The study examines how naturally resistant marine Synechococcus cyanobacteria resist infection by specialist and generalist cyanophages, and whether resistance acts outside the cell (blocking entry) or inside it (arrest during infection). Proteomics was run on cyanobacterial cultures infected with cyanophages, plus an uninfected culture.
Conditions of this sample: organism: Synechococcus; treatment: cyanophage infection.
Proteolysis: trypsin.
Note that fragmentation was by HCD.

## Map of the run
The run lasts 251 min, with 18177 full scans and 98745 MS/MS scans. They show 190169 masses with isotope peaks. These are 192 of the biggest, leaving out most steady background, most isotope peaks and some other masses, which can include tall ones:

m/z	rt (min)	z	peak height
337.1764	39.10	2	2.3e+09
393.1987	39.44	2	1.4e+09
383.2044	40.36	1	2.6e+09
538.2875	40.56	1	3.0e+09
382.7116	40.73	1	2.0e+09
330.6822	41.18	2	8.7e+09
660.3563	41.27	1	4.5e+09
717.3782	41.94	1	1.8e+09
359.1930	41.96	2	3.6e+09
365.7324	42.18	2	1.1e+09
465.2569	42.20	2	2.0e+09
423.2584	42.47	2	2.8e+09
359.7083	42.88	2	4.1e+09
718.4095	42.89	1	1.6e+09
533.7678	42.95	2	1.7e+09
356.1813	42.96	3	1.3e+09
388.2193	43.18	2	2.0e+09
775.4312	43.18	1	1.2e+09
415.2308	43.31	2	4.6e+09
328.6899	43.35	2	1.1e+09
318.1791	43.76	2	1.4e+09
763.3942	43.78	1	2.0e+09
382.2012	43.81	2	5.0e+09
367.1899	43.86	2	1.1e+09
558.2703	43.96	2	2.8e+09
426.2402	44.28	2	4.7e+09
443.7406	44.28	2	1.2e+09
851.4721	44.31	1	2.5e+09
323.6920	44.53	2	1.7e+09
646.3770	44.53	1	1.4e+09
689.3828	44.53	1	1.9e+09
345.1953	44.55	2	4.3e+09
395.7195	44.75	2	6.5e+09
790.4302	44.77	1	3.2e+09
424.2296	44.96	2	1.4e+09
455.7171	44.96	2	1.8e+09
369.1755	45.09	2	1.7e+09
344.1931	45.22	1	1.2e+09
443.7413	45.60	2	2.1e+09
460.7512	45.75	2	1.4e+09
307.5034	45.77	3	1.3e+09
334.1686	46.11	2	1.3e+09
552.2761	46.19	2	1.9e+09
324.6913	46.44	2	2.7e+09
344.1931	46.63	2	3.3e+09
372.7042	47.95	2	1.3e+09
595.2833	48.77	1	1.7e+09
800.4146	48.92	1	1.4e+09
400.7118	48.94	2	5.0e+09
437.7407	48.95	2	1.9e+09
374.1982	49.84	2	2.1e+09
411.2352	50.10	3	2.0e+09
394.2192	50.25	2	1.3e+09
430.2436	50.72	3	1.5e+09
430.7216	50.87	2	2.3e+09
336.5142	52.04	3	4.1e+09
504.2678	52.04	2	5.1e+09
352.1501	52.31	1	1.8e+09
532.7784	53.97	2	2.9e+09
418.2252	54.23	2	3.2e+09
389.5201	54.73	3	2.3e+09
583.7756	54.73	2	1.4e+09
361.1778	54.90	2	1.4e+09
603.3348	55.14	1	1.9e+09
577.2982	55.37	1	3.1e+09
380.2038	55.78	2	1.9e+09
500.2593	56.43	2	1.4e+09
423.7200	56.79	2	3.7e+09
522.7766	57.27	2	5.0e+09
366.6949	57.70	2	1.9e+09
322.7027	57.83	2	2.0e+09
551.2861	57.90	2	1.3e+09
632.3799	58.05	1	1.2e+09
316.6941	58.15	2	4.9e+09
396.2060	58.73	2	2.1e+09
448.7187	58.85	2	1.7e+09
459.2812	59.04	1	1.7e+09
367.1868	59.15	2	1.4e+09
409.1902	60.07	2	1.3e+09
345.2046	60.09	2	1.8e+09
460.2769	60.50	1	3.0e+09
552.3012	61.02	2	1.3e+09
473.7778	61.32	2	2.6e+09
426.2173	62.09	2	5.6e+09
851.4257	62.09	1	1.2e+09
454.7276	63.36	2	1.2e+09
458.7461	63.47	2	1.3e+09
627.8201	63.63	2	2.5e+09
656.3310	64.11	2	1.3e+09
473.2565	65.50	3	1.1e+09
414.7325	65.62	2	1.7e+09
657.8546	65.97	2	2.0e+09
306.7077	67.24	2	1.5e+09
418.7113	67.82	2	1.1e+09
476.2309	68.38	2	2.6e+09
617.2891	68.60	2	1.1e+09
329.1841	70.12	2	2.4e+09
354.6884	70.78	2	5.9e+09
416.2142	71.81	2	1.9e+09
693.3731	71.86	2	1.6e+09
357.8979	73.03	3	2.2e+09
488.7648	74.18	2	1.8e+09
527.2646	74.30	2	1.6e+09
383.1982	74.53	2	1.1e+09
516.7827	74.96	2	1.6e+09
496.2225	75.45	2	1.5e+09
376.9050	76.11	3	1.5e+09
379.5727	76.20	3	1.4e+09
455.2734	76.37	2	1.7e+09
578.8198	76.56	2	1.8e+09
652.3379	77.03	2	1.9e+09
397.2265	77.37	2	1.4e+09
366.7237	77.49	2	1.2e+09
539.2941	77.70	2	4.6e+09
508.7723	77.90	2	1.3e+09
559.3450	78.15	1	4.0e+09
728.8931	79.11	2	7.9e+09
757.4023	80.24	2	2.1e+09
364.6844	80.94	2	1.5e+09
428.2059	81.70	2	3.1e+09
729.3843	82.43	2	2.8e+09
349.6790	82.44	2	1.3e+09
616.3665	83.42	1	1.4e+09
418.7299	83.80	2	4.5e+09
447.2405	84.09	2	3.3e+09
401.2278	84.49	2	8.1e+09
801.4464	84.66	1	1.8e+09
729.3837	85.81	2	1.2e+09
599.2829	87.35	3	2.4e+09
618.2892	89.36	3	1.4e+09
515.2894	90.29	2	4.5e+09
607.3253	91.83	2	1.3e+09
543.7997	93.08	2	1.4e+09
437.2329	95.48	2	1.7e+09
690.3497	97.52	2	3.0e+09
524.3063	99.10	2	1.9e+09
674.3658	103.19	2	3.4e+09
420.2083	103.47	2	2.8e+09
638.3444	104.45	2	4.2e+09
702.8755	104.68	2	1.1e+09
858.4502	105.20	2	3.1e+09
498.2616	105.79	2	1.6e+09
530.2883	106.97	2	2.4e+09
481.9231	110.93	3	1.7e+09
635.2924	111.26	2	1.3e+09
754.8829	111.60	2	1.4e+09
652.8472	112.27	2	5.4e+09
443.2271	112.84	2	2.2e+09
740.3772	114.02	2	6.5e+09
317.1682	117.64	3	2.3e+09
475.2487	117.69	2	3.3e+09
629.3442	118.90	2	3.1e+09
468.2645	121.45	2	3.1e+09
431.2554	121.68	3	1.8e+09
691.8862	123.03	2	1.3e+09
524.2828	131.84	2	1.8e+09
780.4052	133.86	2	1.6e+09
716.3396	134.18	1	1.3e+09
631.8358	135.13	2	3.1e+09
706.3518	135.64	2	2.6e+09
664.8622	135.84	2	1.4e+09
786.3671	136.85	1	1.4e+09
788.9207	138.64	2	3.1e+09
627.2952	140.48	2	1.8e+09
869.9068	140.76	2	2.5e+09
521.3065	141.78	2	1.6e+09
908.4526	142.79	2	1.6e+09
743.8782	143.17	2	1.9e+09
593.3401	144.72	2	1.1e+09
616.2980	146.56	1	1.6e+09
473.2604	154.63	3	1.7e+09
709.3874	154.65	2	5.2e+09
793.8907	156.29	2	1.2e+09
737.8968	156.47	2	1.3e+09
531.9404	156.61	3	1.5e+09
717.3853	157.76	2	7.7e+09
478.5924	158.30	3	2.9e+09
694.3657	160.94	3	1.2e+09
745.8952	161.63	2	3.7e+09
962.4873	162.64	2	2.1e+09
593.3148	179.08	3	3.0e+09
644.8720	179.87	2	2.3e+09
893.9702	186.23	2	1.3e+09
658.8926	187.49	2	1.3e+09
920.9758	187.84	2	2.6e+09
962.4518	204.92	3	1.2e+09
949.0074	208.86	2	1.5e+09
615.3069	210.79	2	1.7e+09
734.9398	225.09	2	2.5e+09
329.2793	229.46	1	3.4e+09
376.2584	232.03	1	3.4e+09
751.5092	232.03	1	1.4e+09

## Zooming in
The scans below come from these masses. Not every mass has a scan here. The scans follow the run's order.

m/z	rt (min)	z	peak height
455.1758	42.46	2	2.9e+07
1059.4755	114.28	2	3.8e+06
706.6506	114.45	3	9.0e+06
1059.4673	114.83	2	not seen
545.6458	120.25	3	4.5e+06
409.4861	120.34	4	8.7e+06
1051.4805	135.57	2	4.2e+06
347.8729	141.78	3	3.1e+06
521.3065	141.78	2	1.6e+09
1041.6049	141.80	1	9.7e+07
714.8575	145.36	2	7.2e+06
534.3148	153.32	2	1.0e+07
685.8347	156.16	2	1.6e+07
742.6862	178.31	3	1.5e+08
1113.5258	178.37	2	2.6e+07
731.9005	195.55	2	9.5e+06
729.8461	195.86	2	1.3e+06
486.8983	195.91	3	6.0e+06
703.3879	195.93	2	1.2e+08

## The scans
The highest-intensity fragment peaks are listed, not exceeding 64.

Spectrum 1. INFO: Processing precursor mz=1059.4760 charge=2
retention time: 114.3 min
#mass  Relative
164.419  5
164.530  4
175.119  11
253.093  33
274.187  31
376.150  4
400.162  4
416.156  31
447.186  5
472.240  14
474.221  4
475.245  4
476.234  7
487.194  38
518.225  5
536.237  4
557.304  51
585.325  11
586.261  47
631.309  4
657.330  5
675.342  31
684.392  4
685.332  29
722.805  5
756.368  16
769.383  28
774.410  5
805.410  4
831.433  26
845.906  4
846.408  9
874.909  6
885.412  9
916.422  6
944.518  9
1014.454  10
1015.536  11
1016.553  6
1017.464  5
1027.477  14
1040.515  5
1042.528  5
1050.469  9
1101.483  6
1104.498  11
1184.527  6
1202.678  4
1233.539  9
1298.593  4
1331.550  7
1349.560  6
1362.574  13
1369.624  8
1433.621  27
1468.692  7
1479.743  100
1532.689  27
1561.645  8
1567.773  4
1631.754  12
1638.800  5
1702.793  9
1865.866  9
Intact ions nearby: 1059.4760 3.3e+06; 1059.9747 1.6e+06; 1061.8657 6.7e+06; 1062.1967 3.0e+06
Fragment ions:
* 175.119 = y1 +R
* 274.187 = y2 +V
* 557.304 = y5 +PAD
* 769.383 = y7 +PD
* 916.422 = y8 +M[Oxidation]
* 1017.464 = y9 +T
* 1104.498 = y10 +S
* 1233.539 = y11 +E
* 1362.574 = y12 +E
* 1433.621 = y13 +A
* 1532.689 = y14 +V
* 1631.754 = y15 +V
* 1702.793 = y16 +A
* 1865.866 = y17 +Y
* 253.093 = b2 +DH
* 416.156 = b3 +Y
* 487.194 = b4 +A
* 586.261 = b5 +V
* 685.332 = b6 +V
* 756.368 = b7 +A
* 885.412 = b8 +E
* 1014.454 = b9 +E
* 1101.483 = b10 +S
* 1349.560 = b12 +TM[Oxidation]
* 1561.645 = b14 +PD
* 1298.593 = y12-64
* 1369.624 = y13-64
* 1468.692 = y14-64
* 1638.800 = y16-64
* 1184.527 = b11-18
* 1331.550 = b12-18
* 657.330 = a6
* 1027.477 = precursor-64^2+
* 1050.469 = precursor-18^2+
Candidate: DHYAVVAEESTM[Oxidation]PDPADVR [99%]

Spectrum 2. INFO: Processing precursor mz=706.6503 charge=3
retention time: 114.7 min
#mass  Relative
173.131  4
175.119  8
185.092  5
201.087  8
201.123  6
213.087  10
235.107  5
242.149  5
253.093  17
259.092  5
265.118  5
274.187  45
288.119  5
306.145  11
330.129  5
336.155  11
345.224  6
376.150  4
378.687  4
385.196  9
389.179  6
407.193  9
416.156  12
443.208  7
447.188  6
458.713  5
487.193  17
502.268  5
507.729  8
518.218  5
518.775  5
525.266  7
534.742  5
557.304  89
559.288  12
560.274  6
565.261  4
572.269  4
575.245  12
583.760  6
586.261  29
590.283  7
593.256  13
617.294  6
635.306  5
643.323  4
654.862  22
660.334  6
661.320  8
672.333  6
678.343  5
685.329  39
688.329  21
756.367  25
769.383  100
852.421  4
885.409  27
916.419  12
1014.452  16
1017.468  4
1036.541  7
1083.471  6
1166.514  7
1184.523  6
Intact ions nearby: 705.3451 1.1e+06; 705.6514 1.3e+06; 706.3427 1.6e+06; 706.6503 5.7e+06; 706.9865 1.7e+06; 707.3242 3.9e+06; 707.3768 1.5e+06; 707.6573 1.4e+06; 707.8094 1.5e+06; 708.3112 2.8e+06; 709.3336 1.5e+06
Same neutral mass as scan 1, at another charge and at about the same time. The peaks in common include that scan's b8, b9, y1, y2, y5, y7, y8 and y9.
Fragment ions:
* 175.119 = y1 +R
* 274.187 = y2 +V
* 557.304 = y5 +PAD
* 672.333 = y6 +D
* 769.383 = y7 +P
* 385.196 = y7^2+
* 916.419 = y8 +M[Oxidation]
* 458.713 = y8^2+
* 1017.468 = y9 +T
* 253.093 = b2 +DH
* 416.156 = b3 +Y
* 487.193 = b4 +A
* 586.261 = b5 +V
* 685.329 = b6 +V
* 756.367 = b7 +A
* 378.687 = b7^2+
* 885.409 = b8 +E
* 443.208 = b8^2+
* 1014.452 = b9 +E
* 507.729 = b9^2+
* 852.421 = y8-64
* 1083.471 = b10-18
* 1184.523 = b11-18
* 185.092 = int. PD-28
* 201.087 = int. AE
* 213.087 = int. PD
* 235.107 = int. YA
* 259.092 = int. EE
* 330.129 = int. AEE
Candidate: DHYAVVAEESTM[Oxidation]PDPADVR [99%]

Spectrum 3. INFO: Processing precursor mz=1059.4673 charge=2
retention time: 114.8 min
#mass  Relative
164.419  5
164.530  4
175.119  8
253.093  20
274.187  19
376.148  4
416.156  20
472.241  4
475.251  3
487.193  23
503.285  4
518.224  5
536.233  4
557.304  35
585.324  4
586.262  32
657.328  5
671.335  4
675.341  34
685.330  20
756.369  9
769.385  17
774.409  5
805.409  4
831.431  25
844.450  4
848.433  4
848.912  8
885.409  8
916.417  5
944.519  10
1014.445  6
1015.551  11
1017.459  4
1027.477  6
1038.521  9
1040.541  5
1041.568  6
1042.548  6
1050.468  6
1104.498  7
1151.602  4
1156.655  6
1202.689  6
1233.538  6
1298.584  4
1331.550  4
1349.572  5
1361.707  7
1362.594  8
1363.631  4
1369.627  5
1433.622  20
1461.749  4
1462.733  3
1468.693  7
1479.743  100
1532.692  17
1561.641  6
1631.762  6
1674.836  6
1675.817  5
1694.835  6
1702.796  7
Same neutral mass as scan 2, in a different charge state and at about the same time. Shared peaks include scan 2's b8, b9, y1, y2, y5, y7, y8 and y9.
Fragment ions:
* 175.119 = y1 +R
* 274.187 = y2 +V
* 557.304 = y5 +PAD
* 769.385 = y7 +PD
* 916.417 = y8 +M[Oxidation]
* 1017.459 = y9 +T
* 1104.498 = y10 +S
* 1233.538 = y11 +E
* 1362.594 = y12 +E
* 1433.622 = y13 +A
* 1532.692 = y14 +V
* 1631.762 = y15 +V
* 1702.796 = y16 +A
* 253.093 = b2 +DH
* 416.156 = b3 +Y
* 487.193 = b4 +A
* 586.262 = b5 +V
* 685.330 = b6 +V
* 756.369 = b7 +A
* 885.409 = b8 +E
* 1014.445 = b9 +E
* 1349.572 = b12 +STM[Oxidation]
* 1561.641 = b14 +PD
* 1298.584 = y12-64
* 1369.627 = y13-64
* 1468.693 = y14-64
* 1331.550 = b12-18
* 1027.477 = precursor-64^2+
* 1050.468 = precursor-18^2+
Candidate: DHYAVVAEESTM[Oxidation]PDPADVR [90%]

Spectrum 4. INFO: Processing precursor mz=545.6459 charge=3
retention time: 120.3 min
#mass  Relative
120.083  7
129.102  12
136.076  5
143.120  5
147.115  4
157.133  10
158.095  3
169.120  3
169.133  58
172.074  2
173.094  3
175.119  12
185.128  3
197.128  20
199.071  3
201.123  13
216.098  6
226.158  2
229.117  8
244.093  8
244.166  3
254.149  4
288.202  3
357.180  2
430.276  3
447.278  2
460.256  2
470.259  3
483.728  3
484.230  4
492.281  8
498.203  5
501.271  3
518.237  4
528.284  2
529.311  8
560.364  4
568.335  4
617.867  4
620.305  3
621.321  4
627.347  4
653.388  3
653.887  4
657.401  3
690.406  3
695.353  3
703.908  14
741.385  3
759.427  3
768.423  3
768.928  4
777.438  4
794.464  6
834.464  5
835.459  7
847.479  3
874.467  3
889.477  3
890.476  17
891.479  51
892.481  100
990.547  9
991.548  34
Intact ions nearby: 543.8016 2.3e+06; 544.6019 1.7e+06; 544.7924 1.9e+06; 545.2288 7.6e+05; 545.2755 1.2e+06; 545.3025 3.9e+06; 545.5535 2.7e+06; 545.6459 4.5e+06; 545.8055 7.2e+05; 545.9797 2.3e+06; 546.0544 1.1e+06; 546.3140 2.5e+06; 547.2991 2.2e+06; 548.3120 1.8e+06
Fragment ions:
* 175.119 = y1 +R
* 288.202 = y2 +I
* 529.311 = y5 +PSG
* 657.401 = y6 +K
* 794.464 = y7 +H
* 568.335 = y10^2+ +DLL
* 617.867 = y11^2+ +V
* 653.388 = y12^2+ +A
* 703.908 = y13^2+ +T
* 768.423 = y14^2+ +E
* 229.117 = b2 +VE
* 158.095 = y1-17
* 777.438 = y7-17
* 759.427 = y14-18^2+
* 201.123 = a2
* 653.887 = y12^2+ iso1
* 768.928 = y14^2+ iso1
Candidate: VETAVDLLHKPSGIR [99%]

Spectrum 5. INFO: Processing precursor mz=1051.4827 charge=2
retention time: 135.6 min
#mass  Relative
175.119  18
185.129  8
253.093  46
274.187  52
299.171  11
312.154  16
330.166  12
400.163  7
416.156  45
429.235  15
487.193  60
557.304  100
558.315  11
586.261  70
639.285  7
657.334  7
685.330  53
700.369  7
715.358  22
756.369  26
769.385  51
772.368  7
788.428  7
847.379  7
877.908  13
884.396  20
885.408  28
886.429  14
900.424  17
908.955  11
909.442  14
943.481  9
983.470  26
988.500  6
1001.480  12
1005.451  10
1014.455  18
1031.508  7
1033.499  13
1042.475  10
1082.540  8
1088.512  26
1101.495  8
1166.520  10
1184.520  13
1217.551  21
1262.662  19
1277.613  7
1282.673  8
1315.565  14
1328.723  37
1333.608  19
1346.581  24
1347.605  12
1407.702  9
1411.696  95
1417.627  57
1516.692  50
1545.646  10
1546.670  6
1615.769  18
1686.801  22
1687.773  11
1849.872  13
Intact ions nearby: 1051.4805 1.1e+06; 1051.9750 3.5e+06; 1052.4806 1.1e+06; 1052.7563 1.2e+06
Relative to scan 3, the neutral mass is about 15.97 Da lighter. The peaks in common include scan 3's b6, b7, b8, b9, y1, y2, y5 and y7. Shifted by that mass: that scan's b14 to 1545.646, y9 to 1001.480, y10 to 1088.512, y11 to 1217.551, y13 to 1417.627.
Fragment ions:
* 175.119 = y1 +R
* 274.187 = y2 +V
* 557.304 = y5 +PAD
* 769.385 = y7 +PD
* 900.424 = y8 +M
* 1001.480 = y9 +T
* 1088.512 = y10 +S
* 1217.551 = y11 +E
* 1346.581 = y12 +E
* 1417.627 = y13 +A
* 1516.692 = y14 +V
* 1615.769 = y15 +V
* 1686.801 = y16 +A
* 1849.872 = y17 +Y
* 253.093 = b2 +DH
* 416.156 = b3 +Y
* 487.193 = b4 +A
* 586.261 = b5 +V
* 685.330 = b6 +V
* 756.369 = b7 +A
* 885.408 = b8 +E
* 1014.455 = b9 +E
* 1101.495 = b10 +S
* 1545.646 = b14
* 983.470 = y9-18
* 1184.520 = b11-18
* 1315.565 = b12-18
* 657.334 = a6
* 1042.475 = precursor-18^2+
Candidate: DHYAVVAEESTMPDPADVR [99%]

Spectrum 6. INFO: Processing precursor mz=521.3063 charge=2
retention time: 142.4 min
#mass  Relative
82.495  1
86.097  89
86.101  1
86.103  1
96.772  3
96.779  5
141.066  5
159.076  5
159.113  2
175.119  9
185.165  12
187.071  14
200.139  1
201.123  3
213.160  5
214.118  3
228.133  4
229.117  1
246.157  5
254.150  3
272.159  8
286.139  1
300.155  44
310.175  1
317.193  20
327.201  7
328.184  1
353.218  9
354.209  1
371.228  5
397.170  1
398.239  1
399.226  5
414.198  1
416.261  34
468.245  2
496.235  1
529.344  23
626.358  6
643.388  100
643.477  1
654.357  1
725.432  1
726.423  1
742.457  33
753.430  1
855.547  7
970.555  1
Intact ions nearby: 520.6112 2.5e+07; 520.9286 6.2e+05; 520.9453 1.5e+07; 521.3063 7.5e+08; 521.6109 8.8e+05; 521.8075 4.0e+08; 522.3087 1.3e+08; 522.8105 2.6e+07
Fragment ions:
* 175.119 = y1 +R
* 246.157 = y2 +A
* 317.193 = y3 +A
* 416.261 = y4 +V
* 529.344 = y5 +L
* 643.388 = y6 +N
* 742.457 = y7 +V
* 855.547 = y8 +L
* 187.071 = b2 +AD
* 300.155 = b3 +L
* 399.226 = b4 +V
* 496.235 = b5-17
* 159.076 = a2
* 272.159 = a3
* 371.228 = a4
* 185.165 = int. LV-28
* 200.139 = int. NL-28
* 201.123 = int. DL-28
* 213.160 = int. LV
* 214.118 = int. VN
* 228.133 = int. NL
* 229.117 = int. DL
* 327.201 = int. LVN
* 328.184 = int. DLV
* 398.239 = int. NLVA
* 86.097 = immonium L/I
Candidate: ADLVNLVAAR [99%]

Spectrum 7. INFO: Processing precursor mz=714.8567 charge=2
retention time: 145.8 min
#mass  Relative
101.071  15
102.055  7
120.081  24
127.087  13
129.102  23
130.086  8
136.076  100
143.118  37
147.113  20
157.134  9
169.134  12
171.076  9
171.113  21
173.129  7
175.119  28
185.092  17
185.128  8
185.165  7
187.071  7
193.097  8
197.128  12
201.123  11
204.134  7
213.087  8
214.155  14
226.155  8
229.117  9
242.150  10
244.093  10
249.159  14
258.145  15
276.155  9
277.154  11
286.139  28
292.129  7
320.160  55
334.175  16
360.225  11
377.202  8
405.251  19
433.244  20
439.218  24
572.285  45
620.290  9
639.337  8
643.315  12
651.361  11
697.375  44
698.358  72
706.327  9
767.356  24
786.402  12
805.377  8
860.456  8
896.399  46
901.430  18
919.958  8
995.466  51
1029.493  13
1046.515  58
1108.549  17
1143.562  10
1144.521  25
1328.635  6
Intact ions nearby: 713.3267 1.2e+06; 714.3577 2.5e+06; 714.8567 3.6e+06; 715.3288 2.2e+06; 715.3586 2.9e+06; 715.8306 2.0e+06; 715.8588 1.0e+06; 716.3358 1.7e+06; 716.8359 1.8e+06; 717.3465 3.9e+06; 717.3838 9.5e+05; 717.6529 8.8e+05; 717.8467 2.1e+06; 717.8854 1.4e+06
Fragment ions:
* 147.113 = y1 +K
* 276.155 = y2 +E
* 377.202 = y3 +T
* 620.290 = y5 +NE
* 767.356 = y6 +F
* 896.399 = y7 +E
* 995.466 = y8 +V
* 1108.549 = y9 +L
* 1328.635 = y11 +GY
* 320.160 = b3 +VGY
* 433.244 = b4 +L
* 130.086 = y1-17
* 258.145 = y2-18
* 129.102 = a2
* 405.251 = a4
* 334.175 = int. GYL
* 102.055 = immonium E
* 120.081 = immonium F
* 136.076 = immonium Y
Candidate: VGYLVEFNETEK selected as M+1 [99%]

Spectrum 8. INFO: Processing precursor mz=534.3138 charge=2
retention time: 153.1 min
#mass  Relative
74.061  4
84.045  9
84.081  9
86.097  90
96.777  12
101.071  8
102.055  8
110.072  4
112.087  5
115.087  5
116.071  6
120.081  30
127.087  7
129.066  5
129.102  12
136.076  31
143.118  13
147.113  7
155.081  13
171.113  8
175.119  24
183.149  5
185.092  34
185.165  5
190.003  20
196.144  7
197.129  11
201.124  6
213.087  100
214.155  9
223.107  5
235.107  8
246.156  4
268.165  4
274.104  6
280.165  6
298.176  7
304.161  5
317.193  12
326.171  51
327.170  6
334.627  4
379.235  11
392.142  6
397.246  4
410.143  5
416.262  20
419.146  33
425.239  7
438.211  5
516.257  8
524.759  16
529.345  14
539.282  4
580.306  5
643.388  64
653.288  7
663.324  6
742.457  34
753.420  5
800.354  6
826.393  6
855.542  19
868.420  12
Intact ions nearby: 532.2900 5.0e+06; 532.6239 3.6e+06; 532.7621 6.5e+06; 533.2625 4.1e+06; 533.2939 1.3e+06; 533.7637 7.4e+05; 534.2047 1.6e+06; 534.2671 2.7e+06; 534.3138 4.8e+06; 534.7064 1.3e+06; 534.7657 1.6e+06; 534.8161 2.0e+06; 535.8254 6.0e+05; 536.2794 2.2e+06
Against scan 6, this peptide measures about 26.02 Da heavier. The peaks in common include scan 6's y1, y2, y3, y4, y5, y6, y7 and y8. Moved by the same mass: that scan's b2 to 213.087, b3 to 326.171, b4 to 425.239.
Fragment ions:
* 175.119 = y1 +R
* 246.156 = y2 +A
* 317.193 = y3 +A
* 416.262 = y4 +V
* 529.345 = y5 +L
* 643.388 = y6 +N
* 742.457 = y7 +V
* 855.542 = y8 +L
* 213.087 = b2 +[Delta:H(2)C(2)]-AD
* 326.171 = b3 +L
* 425.239 = b4 +V
* 539.282 = b5 +N
* 185.092 = a2
* 298.176 = a3
* 397.246 = a4
* 143.118 = int. VA-28
* 171.113 = int. VA
* 86.097 = immonium L/I
* 112.087 = immonium R-17
Candidate: [Delta:H(2)C(2)]-ADLVNLVAAR [90%]

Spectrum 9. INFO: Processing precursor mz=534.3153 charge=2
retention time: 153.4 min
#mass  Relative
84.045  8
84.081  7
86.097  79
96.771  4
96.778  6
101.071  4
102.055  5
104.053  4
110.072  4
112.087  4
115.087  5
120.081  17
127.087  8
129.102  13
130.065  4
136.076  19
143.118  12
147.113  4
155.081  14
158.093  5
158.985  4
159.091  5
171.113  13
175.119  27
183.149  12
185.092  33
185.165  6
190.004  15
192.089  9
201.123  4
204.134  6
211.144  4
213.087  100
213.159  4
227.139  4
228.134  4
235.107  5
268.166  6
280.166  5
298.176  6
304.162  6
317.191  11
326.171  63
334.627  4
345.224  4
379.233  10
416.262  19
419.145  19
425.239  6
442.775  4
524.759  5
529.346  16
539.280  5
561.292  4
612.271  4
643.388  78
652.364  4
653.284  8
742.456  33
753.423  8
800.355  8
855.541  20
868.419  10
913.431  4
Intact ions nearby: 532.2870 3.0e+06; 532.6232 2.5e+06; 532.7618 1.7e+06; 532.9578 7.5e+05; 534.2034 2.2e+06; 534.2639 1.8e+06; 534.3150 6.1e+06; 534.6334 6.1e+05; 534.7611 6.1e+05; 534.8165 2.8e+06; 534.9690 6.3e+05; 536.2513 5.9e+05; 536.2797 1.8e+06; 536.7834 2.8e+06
Same precursor as scan 8 and at about the same time. Recurring here: that scan's b5, y1, y3, y4, y5, y6, y7 and y8.
Fragment ions:
* 175.119 = y1 +R
* 317.191 = y3 +AA
* 416.262 = y4 +V
* 529.346 = y5 +L
* 643.388 = y6 +N
* 742.456 = y7 +V
* 855.541 = y8 +L
* 213.087 = b2 +[Delta:H(2)C(2)]-AD
* 326.171 = b3 +L
* 425.239 = b4 +V
* 539.280 = b5 +N
* 652.364 = b6 +L
* 158.093 = y1-17
* 185.092 = a2
* 298.176 = a3
* 143.118 = int. VA-28
* 171.113 = int. VA
* 185.165 = int. LV-28
* 213.159 = int. LV
* 228.134 = int. NL
* 86.097 = immonium L/I
* 112.087 = immonium R-17
Candidate: [Delta:H(2)C(2)]-ADLVNLVAAR [90%]

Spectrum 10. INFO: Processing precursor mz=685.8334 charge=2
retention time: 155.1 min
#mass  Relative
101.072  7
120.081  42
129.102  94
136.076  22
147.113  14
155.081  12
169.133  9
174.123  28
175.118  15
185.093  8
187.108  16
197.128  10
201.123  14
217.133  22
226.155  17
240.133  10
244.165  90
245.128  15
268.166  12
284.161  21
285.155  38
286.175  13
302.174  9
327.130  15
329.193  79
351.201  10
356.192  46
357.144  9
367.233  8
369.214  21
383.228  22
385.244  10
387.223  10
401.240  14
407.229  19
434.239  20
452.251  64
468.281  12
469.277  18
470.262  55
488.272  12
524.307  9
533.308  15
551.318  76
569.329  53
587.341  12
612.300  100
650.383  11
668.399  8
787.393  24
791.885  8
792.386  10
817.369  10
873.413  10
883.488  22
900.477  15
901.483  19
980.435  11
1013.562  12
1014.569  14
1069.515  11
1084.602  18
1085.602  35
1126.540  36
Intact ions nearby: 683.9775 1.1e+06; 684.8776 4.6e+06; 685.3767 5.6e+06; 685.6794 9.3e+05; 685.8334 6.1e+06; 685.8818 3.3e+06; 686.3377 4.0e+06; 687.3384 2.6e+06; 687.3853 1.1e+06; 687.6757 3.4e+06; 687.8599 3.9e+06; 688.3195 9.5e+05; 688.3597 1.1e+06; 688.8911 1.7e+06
Fragment ions:
* 147.113 = y1 +K
* 244.165 = y2 +P
* 407.229 = y3 +Y
* 1069.515 = y9
* 1126.540 = y10 +G
* 612.300 = y11^2+ +P
* 245.128 = b2 +FP
* 129.102 = y1-18
* 226.155 = y2-18
* 217.133 = a2
* 327.130 = int. PGGD
* 120.081 = immonium F
* 136.076 = immonium Y
Candidate: FPGGDTEFLYPK [99%]

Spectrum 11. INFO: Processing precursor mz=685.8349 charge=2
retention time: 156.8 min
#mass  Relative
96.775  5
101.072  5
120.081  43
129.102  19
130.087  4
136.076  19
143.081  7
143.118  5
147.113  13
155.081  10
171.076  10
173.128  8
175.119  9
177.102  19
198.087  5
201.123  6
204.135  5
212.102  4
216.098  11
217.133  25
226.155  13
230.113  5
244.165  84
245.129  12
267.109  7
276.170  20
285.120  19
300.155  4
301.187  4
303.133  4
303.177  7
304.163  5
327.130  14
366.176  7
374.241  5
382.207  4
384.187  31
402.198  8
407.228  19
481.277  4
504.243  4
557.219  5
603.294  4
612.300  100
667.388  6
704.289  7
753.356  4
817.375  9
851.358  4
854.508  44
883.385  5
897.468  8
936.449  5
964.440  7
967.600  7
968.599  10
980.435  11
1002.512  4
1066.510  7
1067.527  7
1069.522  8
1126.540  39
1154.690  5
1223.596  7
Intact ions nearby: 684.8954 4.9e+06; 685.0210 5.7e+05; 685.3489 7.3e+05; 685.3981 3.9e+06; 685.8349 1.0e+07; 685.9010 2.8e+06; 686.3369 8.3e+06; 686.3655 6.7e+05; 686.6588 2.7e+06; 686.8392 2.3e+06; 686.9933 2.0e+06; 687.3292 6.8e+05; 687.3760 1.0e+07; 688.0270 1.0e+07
The same precursor as scan 10, but 2 min later. The peaks in common include that scan's b2, y1, y2, y3, y9, y10 and y11^2+.
Fragment ions:
* 147.113 = y1 +K
* 244.165 = y2 +P
* 407.228 = y3 +Y
* 667.388 = y5 +FL
* 897.468 = y7 +TE
* 1069.522 = y9 +GD
* 1126.540 = y10 +G
* 1223.596 = y11 +P
* 612.300 = y11^2+
* 245.129 = b2 +FP
* 704.289 = b7
* 851.358 = b8 +F
* 964.440 = b9 +L
* 129.102 = y1-18
* 130.087 = y1-17
* 226.155 = y2-18
* 603.294 = y11-18^2+
* 217.133 = a2
* 936.449 = a9
* 155.081 = int. PG
* 212.102 = int. PGG
* 327.130 = int. PGGD
* 557.219 = int. PGGDTE
* 120.081 = immonium F
* 136.076 = immonium Y
Candidate: FPGGDTEFLYPK [99%]

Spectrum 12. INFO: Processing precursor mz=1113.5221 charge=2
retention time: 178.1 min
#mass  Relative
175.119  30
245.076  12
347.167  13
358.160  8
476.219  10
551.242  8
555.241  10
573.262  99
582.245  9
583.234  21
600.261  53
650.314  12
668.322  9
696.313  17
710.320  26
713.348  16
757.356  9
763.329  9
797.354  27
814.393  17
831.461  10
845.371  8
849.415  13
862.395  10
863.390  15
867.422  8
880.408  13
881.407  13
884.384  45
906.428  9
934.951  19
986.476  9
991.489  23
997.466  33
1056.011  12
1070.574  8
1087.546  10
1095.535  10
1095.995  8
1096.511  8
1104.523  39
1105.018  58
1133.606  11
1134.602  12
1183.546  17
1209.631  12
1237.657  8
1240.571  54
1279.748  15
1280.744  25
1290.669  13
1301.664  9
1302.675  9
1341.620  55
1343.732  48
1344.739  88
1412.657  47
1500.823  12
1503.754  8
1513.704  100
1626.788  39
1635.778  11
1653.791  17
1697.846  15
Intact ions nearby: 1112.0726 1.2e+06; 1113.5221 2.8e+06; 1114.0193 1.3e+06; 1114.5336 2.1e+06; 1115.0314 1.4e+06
Fragment ions:
* 175.119 = y1 +R
* 347.167 = y3 +GD
* 573.262 = y5 +PE
* 710.320 = y6 +H
* 797.354 = y7 +S
* 884.384 = y8 +S
* 997.466 = y9 +L
* 1183.546 = y10 +W
* 1240.571 = y11 +G
* 1341.620 = y12 +T
* 1412.657 = y13 +A
* 1513.704 = y14 +T
* 757.356 = y14^2+
* 1626.788 = y15 +I
* 849.415 = y16^2+ +A
* 906.428 = y17^2+ +N
* 934.951 = y18^2+ +G
* 991.489 = y19^2+ +L
* 1056.011 = y20^2+ +E
* 245.076 = b2 +DE
* 358.160 = b3 +L
* 600.261 = b6 +GNA
* 713.348 = b7 +I
* 814.393 = b8 +T
* 986.476 = b10 +AT
* 1653.791 = b16
* 582.245 = b6-18
* 583.234 = b6-17
* 696.313 = b7-17
* 867.422 = b9-18
* 1635.778 = b16-18
* 1104.523 = precursor-18^2+
* 1105.018 = precursor-17^2+
Candidate: DELGNAITATGWLSSHPEGDR [99%]

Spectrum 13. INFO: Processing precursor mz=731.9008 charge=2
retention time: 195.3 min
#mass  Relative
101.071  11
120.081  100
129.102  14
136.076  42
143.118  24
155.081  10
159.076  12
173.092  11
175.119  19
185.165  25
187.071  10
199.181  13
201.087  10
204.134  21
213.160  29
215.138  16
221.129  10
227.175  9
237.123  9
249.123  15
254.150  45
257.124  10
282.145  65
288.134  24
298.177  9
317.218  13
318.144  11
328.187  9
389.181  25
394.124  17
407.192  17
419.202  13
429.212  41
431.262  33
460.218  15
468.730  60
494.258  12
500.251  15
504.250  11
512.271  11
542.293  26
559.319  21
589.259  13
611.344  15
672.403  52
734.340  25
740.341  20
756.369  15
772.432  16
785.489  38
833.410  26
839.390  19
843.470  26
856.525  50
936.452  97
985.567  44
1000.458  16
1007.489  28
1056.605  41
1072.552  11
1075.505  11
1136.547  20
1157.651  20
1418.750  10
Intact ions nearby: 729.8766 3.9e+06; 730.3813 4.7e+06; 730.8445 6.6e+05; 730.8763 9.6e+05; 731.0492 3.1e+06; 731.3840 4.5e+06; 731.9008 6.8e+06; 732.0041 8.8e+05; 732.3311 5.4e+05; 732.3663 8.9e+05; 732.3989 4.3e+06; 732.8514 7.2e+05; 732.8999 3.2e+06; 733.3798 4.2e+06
Fragment ions: -
Candidate: no confident match

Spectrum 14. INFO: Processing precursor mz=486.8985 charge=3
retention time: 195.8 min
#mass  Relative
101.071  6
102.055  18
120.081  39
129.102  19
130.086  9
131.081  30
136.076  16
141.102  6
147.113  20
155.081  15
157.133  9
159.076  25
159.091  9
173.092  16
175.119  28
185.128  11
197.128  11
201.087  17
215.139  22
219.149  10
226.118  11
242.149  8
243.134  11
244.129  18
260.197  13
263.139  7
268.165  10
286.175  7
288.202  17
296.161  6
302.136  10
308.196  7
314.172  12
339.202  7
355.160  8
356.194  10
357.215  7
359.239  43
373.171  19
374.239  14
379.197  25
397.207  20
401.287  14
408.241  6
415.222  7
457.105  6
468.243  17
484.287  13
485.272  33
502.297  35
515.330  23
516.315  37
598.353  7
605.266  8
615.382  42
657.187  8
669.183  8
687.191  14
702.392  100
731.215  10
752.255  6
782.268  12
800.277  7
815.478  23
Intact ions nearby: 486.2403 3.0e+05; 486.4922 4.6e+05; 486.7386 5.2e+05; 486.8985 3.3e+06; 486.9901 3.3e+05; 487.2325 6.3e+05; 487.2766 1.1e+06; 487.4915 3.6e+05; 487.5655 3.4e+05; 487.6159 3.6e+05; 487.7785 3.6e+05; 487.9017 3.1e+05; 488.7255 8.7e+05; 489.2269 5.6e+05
Fragment ions:
* 147.113 = y1 +K
* 260.197 = y2 +L
* 374.239 = y3 +N
* 502.297 = y4 +Q
* 615.382 = y5 +L
* 308.196 = y5^2+
* 159.076 = b2 +AS
* 731.215 = b7
* 129.102 = y1-18
* 130.086 = y1-17
* 357.215 = y3-17
* 484.287 = y4-18
* 485.272 = y4-17
* 598.353 = y5-17
* 131.081 = a2
* 356.194 = int. LQN
* 101.071 = immonium Q
* 120.081 = immonium F
Candidate: ASFTAEALLQNLK and an iron(III) ion in place of three protons (+52.911 Da), position not fixed by the fragments [90%]

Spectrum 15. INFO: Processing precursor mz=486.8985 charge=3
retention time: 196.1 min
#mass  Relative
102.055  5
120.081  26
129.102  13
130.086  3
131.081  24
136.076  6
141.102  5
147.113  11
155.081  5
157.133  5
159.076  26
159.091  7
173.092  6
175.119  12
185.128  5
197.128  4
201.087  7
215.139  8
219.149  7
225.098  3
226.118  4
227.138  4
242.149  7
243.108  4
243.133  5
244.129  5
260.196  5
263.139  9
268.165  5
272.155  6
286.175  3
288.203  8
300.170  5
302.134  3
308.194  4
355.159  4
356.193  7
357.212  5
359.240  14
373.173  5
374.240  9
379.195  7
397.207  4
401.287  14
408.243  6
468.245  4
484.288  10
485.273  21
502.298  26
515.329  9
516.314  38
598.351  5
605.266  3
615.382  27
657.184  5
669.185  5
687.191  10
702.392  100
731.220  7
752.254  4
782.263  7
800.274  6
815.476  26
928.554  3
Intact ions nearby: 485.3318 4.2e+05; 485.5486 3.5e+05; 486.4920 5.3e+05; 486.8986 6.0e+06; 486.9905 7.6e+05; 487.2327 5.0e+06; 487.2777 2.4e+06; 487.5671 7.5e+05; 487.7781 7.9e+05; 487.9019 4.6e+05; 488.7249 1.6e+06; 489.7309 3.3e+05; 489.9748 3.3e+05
The same precursor as scan 14 and at about the same time. Shared peaks include scan 14's b2, b7, y1, y2, y3, y4, y5 and y5^2+.
Fragment ions:
* 147.113 = y1 +K
* 260.196 = y2 +L
* 374.240 = y3 +N
* 502.298 = y4 +Q
* 615.382 = y5 +L
* 308.194 = y5^2+
* 159.076 = b2 +AS
* 731.220 = b7
* 129.102 = y1-18
* 130.086 = y1-17
* 357.212 = y3-17
* 484.288 = y4-18
* 485.273 = y4-17
* 598.351 = y5-17
* 131.081 = a2
* 356.193 = int. LQN
* 120.081 = immonium F
Candidate: ASFTAEALLQNLK, carrying an iron(III) ion in place of three protons (+52.911 Da) at an undetermined site [90%]

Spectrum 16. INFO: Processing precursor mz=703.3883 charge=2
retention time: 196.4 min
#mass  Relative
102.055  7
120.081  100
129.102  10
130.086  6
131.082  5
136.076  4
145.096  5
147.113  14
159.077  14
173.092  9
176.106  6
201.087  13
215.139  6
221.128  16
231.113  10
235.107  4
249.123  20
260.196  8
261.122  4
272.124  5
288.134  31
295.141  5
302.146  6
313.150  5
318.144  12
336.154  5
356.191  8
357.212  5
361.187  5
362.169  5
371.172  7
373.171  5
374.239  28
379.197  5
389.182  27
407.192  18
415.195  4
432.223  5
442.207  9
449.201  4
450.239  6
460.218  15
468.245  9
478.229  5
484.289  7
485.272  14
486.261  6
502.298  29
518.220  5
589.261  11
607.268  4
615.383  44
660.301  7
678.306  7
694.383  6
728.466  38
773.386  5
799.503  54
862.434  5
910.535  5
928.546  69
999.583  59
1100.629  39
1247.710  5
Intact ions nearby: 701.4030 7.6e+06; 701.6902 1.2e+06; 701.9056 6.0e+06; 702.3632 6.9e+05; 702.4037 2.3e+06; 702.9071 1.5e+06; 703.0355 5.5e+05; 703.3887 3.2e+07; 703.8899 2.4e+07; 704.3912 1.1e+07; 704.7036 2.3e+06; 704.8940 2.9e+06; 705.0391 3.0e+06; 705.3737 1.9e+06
Relative to scan 14, this peptide measures about 52.91 Da lighter. Shared peaks include that scan's b2, y1, y2, y3, y4 and y5. Shifted by that mass: that scan's b7 to 678.306.
Fragment ions:
* 147.113 = y1 +K
* 260.196 = y2 +L
* 374.239 = y3 +N
* 502.298 = y4 +Q
* 615.383 = y5 +L
* 728.466 = y6 +L
* 799.503 = y7 +A
* 928.546 = y8 +E
* 999.583 = y9 +A
* 1100.629 = y10 +T
* 159.077 = b2 +AS
* 407.192 = b4 +FT
* 478.229 = b5 +A
* 607.268 = b6 +E
* 678.306 = b7 +A
* 129.102 = y1-18
* 130.086 = y1-17
* 357.212 = y3-17
* 484.289 = y4-18
* 485.272 = y4-17
* 910.535 = y8-18
* 288.134 = b3-18
* 389.182 = b4-18
* 460.218 = b5-18
* 589.261 = b6-18
* 660.301 = b7-18
* 773.386 = b8-18
* 131.082 = a2
* 379.197 = a4
* 694.383 = precursor-18^2+
* 145.096 = int. TA-28
* 173.092 = int. TA
* 201.087 = int. AE
* 221.128 = int. FT-28
* 231.113 = int. FT-18
* 235.107 = int. SF
* 249.123 = int. FT
* 272.124 = int. AEA
* 318.144 = int. SFT-18
* 336.154 = int. SFT
* 356.191 = int. LQN
* 373.171 = int. TAEA
* 449.201 = int. FTAE
* 102.055 = immonium E
* 120.081 = immonium F
Candidate: ASFTAEALLQNLK [99%]

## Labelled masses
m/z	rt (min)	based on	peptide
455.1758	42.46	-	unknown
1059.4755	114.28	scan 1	DHYAVVAEESTM[Oxidation]PDPADVR
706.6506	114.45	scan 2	DHYAVVAEESTM[Oxidation]PDPADVR
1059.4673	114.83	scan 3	DHYAVVAEESTM[Oxidation]PDPADVR
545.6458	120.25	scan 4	VETAVDLLHKPSGIR
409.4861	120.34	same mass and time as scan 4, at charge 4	VETAVDLLHKPSGIR
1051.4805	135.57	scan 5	DHYAVVAEESTMPDPADVR
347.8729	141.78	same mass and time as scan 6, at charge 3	ADLVNLVAAR
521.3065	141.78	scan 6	ADLVNLVAAR
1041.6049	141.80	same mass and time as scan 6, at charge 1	ADLVNLVAAR
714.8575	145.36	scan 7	VGYLVEFNETEK selected as M+1
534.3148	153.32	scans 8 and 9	[Delta:H(2)C(2)]-ADLVNLVAAR
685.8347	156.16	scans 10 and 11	FPGGDTEFLYPK
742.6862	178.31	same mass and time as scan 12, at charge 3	DELGNAITATGWLSSHPEGDR
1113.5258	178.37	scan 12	DELGNAITATGWLSSHPEGDR
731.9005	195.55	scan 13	unknown
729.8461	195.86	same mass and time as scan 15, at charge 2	ASFTAEALLQNLK and an iron(III) ion in place of three protons (+52.911 Da), position not fixed by the fragments
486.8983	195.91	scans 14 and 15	ASFTAEALLQNLK plus an iron(III) ion in place of three protons (+52.911 Da), site not determined
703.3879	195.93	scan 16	ASFTAEALLQNLK